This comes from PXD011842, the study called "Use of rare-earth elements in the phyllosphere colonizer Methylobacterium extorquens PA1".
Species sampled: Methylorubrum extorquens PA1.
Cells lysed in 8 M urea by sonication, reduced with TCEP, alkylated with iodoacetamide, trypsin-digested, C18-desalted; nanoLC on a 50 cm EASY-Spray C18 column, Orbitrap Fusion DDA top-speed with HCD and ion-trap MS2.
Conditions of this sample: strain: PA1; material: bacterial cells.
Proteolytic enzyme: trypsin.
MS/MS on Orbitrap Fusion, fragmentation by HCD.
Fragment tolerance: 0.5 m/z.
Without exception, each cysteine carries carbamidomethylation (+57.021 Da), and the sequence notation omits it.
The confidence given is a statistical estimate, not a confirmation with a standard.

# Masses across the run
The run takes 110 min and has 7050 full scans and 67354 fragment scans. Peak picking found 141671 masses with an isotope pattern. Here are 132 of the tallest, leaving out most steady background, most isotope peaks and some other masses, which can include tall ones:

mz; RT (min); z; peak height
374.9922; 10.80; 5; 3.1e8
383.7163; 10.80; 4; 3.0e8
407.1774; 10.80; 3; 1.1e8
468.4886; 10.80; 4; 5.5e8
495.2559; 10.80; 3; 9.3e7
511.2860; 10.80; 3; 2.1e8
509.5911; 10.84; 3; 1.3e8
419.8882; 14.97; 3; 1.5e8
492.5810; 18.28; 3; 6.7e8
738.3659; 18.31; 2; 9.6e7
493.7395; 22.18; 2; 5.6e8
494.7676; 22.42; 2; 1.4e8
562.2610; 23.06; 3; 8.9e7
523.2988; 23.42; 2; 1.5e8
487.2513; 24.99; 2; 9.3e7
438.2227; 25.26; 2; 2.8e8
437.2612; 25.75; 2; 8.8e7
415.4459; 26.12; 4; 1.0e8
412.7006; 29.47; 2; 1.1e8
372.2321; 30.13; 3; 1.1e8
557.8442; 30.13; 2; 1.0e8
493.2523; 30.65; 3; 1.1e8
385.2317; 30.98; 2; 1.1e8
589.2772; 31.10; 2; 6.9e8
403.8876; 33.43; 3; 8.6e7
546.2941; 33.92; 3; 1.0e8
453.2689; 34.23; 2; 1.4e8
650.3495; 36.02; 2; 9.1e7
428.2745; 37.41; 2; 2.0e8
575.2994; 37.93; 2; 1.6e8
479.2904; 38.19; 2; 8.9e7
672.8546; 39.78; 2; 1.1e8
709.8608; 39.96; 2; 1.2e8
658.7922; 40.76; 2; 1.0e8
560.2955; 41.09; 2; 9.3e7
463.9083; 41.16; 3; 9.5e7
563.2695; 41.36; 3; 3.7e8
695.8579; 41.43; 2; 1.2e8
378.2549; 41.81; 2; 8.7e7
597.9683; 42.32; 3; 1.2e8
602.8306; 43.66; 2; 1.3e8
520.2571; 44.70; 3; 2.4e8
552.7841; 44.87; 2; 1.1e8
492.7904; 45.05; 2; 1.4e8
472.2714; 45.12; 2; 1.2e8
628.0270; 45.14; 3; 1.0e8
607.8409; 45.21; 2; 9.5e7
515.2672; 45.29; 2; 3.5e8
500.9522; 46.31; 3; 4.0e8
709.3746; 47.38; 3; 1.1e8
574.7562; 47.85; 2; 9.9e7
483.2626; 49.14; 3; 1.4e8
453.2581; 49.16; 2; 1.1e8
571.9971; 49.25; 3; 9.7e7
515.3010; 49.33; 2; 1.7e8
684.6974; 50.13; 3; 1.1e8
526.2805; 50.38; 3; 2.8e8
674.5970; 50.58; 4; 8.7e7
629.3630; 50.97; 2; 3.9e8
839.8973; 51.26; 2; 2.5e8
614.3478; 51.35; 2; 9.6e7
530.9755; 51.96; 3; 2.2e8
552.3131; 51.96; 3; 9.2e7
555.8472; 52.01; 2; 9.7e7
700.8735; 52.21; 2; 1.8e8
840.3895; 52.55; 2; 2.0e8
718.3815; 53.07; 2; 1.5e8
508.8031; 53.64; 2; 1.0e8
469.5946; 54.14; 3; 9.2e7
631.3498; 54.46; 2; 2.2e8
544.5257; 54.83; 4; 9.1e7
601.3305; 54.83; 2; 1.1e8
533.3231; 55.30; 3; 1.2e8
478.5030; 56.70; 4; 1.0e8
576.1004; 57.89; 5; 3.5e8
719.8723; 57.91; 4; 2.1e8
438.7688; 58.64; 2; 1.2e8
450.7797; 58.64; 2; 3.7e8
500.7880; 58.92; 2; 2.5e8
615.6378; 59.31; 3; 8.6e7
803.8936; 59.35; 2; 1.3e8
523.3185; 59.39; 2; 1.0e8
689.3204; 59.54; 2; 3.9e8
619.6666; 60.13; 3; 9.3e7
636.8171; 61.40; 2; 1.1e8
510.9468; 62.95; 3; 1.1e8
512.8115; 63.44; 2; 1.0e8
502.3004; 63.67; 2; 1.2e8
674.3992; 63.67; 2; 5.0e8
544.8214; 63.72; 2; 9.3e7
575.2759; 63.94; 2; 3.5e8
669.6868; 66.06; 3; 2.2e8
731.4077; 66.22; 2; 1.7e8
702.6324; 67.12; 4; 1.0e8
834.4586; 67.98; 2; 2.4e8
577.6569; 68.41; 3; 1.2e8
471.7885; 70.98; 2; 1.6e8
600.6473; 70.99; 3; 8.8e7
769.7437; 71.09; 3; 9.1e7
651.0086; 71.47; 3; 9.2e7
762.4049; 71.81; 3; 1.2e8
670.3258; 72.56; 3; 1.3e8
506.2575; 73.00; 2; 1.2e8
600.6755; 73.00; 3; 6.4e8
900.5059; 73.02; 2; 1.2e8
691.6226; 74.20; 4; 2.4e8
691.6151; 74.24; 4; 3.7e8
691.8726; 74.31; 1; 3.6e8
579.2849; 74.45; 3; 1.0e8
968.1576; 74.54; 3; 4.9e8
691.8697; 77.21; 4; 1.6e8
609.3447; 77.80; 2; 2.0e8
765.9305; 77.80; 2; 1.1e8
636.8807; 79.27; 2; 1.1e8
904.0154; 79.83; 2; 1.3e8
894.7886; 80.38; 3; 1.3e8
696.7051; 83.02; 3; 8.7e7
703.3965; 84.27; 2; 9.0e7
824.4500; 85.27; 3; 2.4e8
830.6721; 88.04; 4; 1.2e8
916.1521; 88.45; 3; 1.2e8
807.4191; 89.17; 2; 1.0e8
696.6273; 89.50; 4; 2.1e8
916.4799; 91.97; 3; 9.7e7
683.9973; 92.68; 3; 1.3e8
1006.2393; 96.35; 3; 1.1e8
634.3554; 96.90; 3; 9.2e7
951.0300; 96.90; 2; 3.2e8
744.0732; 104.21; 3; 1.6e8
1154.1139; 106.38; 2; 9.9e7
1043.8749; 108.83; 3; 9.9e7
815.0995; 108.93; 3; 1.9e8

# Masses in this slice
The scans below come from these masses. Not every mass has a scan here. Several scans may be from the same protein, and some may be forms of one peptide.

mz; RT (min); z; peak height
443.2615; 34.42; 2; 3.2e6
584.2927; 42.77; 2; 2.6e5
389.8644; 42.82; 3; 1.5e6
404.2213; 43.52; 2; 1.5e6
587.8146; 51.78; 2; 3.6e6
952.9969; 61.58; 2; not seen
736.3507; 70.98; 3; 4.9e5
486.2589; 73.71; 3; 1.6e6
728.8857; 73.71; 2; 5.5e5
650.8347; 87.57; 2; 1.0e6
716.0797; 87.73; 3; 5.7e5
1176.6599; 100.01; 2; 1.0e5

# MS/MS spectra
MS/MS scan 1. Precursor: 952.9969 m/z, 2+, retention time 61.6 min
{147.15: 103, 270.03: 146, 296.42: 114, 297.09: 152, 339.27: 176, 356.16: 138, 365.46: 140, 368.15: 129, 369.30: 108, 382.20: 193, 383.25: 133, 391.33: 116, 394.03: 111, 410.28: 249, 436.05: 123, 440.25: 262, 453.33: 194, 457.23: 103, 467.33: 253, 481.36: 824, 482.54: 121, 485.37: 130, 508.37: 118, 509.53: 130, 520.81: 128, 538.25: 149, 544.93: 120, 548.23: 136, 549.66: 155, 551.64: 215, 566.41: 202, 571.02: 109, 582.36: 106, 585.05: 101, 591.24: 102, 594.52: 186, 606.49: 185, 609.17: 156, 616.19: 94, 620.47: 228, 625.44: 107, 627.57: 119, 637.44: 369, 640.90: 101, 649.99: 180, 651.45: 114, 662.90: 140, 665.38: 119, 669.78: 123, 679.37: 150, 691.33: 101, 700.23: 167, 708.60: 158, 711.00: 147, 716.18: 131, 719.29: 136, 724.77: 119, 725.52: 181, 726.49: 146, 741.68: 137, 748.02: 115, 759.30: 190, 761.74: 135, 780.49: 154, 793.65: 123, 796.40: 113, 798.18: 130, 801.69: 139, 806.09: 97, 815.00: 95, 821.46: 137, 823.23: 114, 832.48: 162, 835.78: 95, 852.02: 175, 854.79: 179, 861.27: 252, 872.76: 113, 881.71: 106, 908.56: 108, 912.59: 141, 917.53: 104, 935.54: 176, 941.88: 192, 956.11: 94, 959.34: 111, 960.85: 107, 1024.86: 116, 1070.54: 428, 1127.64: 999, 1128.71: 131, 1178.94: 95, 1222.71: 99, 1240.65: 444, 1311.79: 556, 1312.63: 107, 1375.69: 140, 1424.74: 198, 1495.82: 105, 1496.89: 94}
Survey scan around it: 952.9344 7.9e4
Peptide call: ALGPAAIALGESEGLDGHAR
Certainty: secure, 99%
Other possibilities: nothing close
Peak labels:
- 1127.64: y11
- 481.36: b6
- 1311.79: y13
- 1240.65: y12
- 1070.54: y10
- 637.44: a8
- 440.25: y4
- 861.27: y18++
- 410.28: b5
- 566.41: a7
- 1424.74: y14
- 453.33: a6
- 594.52: b7
- 725.52: y7
- 339.27: b4
- 1128.71: y11 13C
- 482.54: b6 13C
- 665.38: b8
- 1312.63: y13 13C
- 1495.82: y15
- 1496.89: y15 13C

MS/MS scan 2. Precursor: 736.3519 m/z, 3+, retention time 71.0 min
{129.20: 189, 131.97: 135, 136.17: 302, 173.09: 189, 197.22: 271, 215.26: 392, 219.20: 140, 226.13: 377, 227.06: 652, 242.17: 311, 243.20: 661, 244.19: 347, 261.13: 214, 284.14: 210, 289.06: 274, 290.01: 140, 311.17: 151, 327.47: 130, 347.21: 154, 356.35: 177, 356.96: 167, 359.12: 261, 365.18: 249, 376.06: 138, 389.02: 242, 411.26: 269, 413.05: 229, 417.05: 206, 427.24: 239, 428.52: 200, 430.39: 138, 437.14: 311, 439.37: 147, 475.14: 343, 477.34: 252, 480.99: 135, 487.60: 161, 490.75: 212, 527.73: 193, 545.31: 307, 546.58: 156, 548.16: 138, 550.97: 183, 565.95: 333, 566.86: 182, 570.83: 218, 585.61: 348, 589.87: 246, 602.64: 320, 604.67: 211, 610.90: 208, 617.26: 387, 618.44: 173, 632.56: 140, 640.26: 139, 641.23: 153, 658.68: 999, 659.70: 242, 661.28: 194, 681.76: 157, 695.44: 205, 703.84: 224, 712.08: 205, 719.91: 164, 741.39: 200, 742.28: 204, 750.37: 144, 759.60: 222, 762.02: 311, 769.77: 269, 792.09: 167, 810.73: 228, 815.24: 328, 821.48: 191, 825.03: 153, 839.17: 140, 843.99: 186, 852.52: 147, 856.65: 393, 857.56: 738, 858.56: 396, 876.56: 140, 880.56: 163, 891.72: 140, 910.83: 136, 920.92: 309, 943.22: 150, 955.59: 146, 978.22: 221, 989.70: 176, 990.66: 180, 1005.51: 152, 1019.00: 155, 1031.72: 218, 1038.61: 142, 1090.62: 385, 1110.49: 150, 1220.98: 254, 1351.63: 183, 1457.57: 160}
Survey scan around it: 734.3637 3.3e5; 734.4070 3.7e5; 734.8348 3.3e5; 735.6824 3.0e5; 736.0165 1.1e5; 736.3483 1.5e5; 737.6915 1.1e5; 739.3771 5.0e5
Peptide call: none found

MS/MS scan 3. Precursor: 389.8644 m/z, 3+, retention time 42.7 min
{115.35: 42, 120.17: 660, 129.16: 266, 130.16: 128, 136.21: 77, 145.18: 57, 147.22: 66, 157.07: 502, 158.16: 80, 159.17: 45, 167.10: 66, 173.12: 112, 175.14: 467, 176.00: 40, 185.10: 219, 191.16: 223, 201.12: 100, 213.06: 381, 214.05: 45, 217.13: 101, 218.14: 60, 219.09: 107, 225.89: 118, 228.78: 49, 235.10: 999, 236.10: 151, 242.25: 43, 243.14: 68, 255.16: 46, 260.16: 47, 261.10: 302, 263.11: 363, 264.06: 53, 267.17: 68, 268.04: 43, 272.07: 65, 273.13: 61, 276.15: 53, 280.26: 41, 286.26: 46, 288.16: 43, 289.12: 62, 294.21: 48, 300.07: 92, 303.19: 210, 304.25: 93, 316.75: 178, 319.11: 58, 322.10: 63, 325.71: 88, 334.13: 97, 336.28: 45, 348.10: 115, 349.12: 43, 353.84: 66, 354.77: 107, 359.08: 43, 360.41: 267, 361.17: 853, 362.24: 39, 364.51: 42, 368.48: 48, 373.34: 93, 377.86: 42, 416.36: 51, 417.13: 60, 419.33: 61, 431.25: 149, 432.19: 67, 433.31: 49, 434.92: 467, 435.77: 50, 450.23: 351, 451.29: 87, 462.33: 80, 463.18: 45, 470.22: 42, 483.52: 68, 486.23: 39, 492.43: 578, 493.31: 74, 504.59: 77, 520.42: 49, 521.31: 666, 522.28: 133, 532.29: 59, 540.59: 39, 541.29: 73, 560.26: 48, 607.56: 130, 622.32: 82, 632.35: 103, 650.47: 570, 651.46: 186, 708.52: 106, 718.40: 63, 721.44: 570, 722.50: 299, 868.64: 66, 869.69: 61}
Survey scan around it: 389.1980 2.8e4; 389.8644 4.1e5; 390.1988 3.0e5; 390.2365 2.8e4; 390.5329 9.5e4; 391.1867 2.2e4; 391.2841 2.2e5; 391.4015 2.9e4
Peptide call: SPDFAEAFKR
Certainty: secure, 99%
Other possibilities: nothing close
Peak labels:
- 361.17: y6++ or y9+++
- 521.31: y4
- 120.17: Imm-F
- 492.43: y8++
- 650.47: y5
- 721.44: y6
- 157.07: a2 or y1-H2O
- 175.14: y1
- 434.92: y7++
- 450.23: y3
- 261.10: y4++
- 722.50: y6 13C
- 185.10: b2
- 303.19: y2
- 651.46: y5 13C
- 316.75: y5-H2O++
- 522.28: y4 13C
- 225.89: y3++
- 632.35: y5-H2O
- 300.07: b3
- 325.71: y5++
- 451.29: y3 13C
- 167.10: b2-H2O
- 718.40: b7

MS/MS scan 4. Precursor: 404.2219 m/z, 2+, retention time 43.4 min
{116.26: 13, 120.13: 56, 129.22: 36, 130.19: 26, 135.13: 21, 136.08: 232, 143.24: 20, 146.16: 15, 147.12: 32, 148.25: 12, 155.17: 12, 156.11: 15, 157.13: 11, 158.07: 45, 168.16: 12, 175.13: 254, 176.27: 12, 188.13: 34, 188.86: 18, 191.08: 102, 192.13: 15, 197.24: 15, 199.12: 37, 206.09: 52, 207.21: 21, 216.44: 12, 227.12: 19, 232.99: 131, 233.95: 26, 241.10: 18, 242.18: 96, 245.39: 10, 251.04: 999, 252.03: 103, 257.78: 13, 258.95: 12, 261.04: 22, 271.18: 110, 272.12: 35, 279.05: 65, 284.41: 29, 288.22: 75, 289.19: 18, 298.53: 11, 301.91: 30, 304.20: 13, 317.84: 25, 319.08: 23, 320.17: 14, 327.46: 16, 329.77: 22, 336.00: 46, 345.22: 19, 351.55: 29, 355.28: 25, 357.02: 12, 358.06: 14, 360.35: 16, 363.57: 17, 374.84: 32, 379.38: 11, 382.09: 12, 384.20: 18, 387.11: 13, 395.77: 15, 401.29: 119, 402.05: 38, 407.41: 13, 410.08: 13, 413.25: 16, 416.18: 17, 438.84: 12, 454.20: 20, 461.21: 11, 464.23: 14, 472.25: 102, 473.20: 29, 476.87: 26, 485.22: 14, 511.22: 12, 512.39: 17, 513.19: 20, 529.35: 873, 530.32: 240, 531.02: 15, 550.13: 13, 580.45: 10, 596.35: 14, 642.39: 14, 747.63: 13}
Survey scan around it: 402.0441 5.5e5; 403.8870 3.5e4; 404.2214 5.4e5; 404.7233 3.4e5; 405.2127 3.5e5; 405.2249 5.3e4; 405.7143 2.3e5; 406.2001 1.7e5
Peptide call: DYGAIIR
Certainty: secure, 98%
Other possibilities: nothing close
Peak labels:
- 251.04: a2
- 529.35: y5
- 175.13: y1
- 530.32: y5 13C
- 136.08: Imm-Y
- 401.29: y3
- 271.18: y2-NH3
- 472.25: y4
- 288.22: y2
- 279.05: b2
- 336.00: b3
- 158.07: y1-NH3
- 473.20: y4 13C
- 261.04: b2-H2O

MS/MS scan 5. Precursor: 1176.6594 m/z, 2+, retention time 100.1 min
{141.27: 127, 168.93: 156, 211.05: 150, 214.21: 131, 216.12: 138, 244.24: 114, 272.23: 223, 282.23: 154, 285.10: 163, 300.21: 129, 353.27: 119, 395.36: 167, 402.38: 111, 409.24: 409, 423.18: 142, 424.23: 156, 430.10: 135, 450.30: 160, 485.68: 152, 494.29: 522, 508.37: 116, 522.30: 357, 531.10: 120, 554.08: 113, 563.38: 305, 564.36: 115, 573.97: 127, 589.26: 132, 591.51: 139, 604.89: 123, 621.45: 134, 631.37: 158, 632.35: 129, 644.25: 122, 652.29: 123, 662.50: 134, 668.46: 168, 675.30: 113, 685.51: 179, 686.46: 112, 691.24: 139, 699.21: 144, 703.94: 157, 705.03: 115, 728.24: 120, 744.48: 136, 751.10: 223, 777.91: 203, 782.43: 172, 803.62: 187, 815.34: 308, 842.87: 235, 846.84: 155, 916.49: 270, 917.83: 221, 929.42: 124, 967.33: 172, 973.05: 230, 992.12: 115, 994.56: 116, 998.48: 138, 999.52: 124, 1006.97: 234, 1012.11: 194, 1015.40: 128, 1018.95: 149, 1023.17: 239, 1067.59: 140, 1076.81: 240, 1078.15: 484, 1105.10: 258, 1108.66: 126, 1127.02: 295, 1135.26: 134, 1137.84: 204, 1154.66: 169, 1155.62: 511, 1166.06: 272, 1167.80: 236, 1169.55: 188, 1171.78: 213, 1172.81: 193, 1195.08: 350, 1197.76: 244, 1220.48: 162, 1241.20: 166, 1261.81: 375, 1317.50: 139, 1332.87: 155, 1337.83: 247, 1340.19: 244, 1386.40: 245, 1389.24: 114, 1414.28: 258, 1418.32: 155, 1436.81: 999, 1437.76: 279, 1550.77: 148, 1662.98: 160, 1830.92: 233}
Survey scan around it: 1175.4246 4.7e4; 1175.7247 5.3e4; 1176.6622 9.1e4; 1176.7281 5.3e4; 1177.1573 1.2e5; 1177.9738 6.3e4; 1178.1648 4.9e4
Peptide call: LPDPVPALIPALPAGPCTVNAIR
Certainty: probable, 90%
Other possibilities: nothing close
Peak labels:
- 1436.81: y14
- 494.29: a5
- 1155.62: y11
- 522.30: b5
- 1437.76: y14 13C
- 916.49: b9
- 1337.83: a14
- 1197.76: b12
- 1167.80: parent-H2O++
- 1830.92: y18
- 803.62: b8
- 1662.98: y16
- 211.05: b2
- 423.18: b4
- 662.50: a7

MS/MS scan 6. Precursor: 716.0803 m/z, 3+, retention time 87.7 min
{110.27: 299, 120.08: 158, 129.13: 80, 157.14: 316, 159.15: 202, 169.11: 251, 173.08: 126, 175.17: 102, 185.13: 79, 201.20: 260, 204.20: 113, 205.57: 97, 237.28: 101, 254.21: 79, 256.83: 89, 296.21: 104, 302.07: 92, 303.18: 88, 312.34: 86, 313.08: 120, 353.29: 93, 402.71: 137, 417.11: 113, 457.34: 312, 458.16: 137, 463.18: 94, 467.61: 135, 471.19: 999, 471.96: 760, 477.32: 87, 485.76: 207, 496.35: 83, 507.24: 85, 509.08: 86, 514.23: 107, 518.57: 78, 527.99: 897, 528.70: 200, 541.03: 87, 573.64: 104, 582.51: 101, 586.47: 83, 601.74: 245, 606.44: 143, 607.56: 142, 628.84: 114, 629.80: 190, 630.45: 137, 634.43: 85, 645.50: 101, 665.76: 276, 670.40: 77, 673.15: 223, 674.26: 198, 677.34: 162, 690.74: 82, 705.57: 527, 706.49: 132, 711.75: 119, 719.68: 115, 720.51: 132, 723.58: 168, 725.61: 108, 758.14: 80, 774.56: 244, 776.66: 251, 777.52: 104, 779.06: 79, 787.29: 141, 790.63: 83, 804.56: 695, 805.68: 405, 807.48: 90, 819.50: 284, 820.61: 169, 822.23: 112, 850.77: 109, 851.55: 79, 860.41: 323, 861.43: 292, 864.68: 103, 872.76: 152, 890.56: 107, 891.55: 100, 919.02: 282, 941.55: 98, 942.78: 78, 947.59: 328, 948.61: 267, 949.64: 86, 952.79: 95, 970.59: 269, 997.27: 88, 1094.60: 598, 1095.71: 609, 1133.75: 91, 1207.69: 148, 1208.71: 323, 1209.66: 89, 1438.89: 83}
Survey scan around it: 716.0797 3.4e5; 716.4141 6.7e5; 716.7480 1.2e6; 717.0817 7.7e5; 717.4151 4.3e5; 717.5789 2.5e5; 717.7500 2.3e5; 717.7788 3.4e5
Peptide call: no confident match

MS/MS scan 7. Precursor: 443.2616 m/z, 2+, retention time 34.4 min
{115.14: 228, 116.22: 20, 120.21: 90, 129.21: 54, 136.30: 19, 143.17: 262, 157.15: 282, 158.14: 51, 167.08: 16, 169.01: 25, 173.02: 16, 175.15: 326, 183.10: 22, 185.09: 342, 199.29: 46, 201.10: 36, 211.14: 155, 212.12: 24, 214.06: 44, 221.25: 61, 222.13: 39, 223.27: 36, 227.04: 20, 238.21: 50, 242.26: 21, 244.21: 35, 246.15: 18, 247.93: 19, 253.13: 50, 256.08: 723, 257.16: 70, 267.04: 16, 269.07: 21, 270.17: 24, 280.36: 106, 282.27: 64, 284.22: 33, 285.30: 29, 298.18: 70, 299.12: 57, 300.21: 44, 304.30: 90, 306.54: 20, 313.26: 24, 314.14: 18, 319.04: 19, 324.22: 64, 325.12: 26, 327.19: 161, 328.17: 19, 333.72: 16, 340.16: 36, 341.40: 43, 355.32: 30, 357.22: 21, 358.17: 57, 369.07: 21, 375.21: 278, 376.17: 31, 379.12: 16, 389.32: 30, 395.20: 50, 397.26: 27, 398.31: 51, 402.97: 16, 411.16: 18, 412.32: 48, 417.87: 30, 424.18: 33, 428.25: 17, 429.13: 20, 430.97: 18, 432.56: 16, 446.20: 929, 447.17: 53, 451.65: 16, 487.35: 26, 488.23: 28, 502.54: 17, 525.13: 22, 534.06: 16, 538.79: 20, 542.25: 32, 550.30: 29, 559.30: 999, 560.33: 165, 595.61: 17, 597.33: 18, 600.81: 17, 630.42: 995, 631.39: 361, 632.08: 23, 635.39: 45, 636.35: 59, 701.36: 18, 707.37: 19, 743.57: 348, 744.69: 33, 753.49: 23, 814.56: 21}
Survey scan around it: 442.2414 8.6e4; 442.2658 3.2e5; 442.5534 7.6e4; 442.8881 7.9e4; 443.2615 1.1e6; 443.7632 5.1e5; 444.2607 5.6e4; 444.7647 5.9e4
Peptide call: AALALAAER
Certainty: secure, 99%
Other possibilities: nothing close
Peak labels:
- 559.30: y5
- 630.42: y6
- 446.20: y4
- 256.08: b3
- 631.39: y6 13C
- 743.57: y7
- 175.15: y1
- 157.15: y1-H2O
- 375.21: y3
- 143.17: b2
- 115.14: a2
- 560.33: y5 13C
- 327.19: b4
- 280.36: y5++
- 304.30: y2
- 358.17: y3-NH3
- 447.17: y4 13C
- 238.21: b3-H2O
- 744.69: y7 13C
- 376.17: y3 13C
- 814.56: y8
- 357.22: y3-H2O

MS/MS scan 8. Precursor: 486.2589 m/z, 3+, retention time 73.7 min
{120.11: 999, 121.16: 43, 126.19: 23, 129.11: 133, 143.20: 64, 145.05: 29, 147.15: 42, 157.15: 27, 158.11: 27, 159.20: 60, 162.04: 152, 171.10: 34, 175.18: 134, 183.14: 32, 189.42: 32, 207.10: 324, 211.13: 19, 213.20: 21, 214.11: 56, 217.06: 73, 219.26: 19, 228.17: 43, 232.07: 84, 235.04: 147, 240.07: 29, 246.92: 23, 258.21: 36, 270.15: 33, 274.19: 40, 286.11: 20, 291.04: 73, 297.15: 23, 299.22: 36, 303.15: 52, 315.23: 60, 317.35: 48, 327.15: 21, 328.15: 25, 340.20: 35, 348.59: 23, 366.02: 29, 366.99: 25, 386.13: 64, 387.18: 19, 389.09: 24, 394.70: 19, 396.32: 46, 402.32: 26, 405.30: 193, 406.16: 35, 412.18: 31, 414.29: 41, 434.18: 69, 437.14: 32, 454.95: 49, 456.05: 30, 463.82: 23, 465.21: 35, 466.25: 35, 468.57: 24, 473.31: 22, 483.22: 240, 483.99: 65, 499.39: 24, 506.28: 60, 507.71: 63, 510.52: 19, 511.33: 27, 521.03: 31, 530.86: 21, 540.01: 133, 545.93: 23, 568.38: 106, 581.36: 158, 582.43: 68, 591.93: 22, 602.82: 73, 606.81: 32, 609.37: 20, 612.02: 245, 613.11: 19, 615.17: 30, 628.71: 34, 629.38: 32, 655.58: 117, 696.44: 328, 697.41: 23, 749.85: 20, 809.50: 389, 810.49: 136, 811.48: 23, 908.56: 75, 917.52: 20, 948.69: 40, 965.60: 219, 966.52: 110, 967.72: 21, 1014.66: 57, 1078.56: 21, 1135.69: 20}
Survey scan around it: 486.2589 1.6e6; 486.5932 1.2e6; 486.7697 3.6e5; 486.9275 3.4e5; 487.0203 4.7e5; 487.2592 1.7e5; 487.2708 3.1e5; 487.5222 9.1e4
Peptide call: FSSGLGVLDFMKR
Certainty: secure, 99%
Other possibilities: nothing close
Peak labels:
- 120.11: Imm-F
- 809.50: y6
- 696.44: y5
- 207.10: a2
- 612.02: y11++
- 483.22: y8++
- 965.60: y8
- 405.30: y6++
- 581.36: y4
- 235.04: b2
- 810.49: y6 13C
- 175.18: y1
- 540.01: y9++
- 655.58: y12++
- 966.52: y8 13C
- 568.38: y10++
- 908.56: y7
- 582.43: y4 13C
- 454.95: y7++
- 157.15: y1-H2O
- 697.41: y5 13C
- 1078.56: y9
- 1135.69: y10

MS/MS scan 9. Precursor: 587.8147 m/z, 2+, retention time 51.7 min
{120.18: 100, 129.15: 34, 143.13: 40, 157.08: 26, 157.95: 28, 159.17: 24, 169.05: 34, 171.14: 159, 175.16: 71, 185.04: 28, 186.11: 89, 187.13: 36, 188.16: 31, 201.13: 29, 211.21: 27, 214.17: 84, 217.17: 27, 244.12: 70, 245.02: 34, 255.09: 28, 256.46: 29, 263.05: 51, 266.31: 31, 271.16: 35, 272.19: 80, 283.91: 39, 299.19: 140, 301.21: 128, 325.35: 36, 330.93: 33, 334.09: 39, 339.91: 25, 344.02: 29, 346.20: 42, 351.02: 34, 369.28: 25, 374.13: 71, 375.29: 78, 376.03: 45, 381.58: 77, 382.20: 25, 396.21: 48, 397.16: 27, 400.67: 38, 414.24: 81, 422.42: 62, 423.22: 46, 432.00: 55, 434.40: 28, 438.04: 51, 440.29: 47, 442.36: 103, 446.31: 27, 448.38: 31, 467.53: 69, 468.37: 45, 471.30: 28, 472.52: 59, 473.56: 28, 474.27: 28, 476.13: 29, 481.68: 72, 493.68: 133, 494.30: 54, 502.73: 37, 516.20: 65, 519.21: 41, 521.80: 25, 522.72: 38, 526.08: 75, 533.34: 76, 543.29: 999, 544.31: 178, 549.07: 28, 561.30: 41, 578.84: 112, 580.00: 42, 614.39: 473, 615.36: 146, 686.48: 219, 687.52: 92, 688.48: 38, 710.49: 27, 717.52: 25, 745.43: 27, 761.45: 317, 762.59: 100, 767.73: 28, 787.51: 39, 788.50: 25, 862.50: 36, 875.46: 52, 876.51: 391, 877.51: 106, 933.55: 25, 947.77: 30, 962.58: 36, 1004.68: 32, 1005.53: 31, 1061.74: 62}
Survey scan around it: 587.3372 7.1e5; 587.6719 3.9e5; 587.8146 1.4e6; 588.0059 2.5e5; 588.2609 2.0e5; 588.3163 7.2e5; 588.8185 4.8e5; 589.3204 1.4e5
Peptide call: LGQDFAPASLR
Certainty: secure, 99%
Other possibilities: nothing close
Peak labels:
- 543.29: y5
- 614.39: y6
- 876.51: y8
- 761.45: y7
- 171.14: b2
- 615.36: y6 13C
- 299.19: b3
- 578.84: parent-H2O++
- 877.51: y8 13C
- 762.59: y7 13C
- 120.18: Imm-F
- 414.24: b4
- 272.19: y5++
- 375.29: y3
- 175.16: y1
- 396.21: b4-H2O
- 561.30: b5
- 143.13: a2
- 446.31: y4

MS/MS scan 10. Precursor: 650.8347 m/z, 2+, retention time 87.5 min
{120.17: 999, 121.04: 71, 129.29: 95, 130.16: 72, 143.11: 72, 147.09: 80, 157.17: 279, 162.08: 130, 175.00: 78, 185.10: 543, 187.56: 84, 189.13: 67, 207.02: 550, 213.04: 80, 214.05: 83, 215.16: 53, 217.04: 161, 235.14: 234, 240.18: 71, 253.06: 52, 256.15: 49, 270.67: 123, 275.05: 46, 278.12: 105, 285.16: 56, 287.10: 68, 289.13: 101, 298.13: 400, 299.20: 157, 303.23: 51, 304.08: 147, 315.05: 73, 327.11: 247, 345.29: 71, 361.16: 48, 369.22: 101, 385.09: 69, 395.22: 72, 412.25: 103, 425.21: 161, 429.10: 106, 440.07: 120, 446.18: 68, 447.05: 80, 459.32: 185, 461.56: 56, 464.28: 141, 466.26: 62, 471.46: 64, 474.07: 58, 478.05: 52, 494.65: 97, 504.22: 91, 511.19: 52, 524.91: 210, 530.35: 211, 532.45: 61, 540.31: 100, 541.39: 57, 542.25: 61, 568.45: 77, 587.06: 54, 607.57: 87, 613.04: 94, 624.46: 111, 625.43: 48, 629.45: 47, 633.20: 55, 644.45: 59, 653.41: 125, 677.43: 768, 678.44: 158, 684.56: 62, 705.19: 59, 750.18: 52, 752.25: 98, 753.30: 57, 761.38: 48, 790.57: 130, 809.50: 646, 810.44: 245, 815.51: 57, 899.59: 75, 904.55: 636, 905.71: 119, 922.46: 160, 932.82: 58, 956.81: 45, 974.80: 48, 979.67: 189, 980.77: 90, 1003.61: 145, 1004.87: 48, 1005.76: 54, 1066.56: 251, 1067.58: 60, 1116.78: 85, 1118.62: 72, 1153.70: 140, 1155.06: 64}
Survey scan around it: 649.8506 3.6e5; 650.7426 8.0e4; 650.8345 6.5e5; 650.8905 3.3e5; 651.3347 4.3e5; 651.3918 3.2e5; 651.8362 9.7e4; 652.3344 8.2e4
Relative to scan 8, the neutral mass is about 156.10 Da lighter. Shared peaks include that scan's b2. Moved by the same mass: scan 8's y4 to 425.21 (y3 here), y5 to 540.31 (y4 here), y6 to 653.41 (y5 here), y8 to 809.50 (y7 here), y9 to 922.46 (y8 here).
Peptide call: FSSGLGVLDFMK
Certainty: secure, 99%
Other possibilities: nothing close
Peak labels:
- 809.50: y7
- 904.55: y8-H2O
- 207.02: a2
- 1066.56: y10
- 810.44: y7 13C
- 235.14: b2
- 979.67: y9
- 425.21: y3
- 217.04: b2-H2O
- 922.46: y8
- 304.08: b3-H2O
- 464.28: a5
- 1153.70: y11
- 653.41: y5
- 905.71: y8-H2O 13C
- 278.12: y2
- 540.31: y4
- 980.77: y9 13C
- 147.09: y1
- 1067.58: y10 13C
- 361.16: b4-H2O
- 761.38: b8

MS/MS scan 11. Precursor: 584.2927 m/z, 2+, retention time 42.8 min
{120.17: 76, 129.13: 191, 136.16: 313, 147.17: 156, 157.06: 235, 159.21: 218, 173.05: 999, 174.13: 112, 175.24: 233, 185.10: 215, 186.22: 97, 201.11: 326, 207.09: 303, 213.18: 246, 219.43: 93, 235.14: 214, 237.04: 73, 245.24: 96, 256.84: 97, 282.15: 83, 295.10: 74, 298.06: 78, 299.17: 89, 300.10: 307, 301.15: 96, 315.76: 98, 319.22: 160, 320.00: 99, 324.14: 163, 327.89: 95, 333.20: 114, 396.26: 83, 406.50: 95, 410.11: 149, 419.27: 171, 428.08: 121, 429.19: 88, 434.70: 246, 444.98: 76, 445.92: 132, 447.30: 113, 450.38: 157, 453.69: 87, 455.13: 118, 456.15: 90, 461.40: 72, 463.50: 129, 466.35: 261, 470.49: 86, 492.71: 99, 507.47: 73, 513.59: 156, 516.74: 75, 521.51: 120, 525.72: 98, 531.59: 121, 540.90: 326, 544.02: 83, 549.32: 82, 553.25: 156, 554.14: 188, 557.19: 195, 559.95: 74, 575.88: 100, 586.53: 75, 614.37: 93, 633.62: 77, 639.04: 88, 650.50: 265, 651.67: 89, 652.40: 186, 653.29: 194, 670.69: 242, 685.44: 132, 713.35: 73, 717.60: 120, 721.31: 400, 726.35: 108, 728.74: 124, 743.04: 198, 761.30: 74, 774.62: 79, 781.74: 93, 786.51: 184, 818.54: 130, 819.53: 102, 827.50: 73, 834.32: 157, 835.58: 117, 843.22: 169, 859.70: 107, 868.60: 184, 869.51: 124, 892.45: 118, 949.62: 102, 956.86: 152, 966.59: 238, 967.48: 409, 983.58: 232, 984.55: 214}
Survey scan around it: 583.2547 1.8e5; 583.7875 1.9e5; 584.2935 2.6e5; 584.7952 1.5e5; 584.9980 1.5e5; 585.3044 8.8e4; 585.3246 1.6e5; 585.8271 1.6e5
The same neutral mass as scan 3, at another charge and at about the same time. Shared peaks include scan 3's b2, b3, y1, y3, y4, y5 and y6.
Peptide call: SPDFAEAFKR
Certainty: secure, 99%
Other possibilities: nothing close
Peak labels:
- 721.31: y6
- 540.90: y9++
- 300.10: b3
- 650.50: y5
- 157.06: a2 or y1-H2O
- 175.24: y1
- 983.58: y8
- 185.10: b2
- 868.60: y7
- 419.27: a4
- 450.38: y3
- 869.51: y7 13C
- 521.51: y4
- 447.30: b4
- 651.67: y5 13C
- 282.15: b3-H2O
- 120.17: Imm-F

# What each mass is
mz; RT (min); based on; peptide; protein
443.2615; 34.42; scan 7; AALALAAER; hisD
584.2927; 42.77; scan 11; SPDFAEAFKR; hisD
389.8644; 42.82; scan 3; SPDFAEAFKR; hisD
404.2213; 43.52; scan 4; DYGAIIR; hisD
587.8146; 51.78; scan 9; LGQDFAPASLR; hisD
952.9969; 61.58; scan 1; ALGPAAIALGESEGLDGHAR; hisD
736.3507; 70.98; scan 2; not assigned; -
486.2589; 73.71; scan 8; FSSGLGVLDFMKR; hisD
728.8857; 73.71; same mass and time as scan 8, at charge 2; FSSGLGVLDFMKR; hisD
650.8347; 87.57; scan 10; FSSGLGVLDFMK; hisD
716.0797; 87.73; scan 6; not assigned; -
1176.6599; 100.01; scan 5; LPDPVPALIPALPAGPCTVNAIR; ade

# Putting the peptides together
- Scans 1, 3, 4, 7, 8, 9, 10 and 11: 7 peptides of Histidinol dehydrogenase (hisD, A0AAX3WNW1, Methylorubrum extorquens). These scans cover residues 8-17, 58-68, 87-95, 305-311, 379-391 and 404-423 of its 431 residues.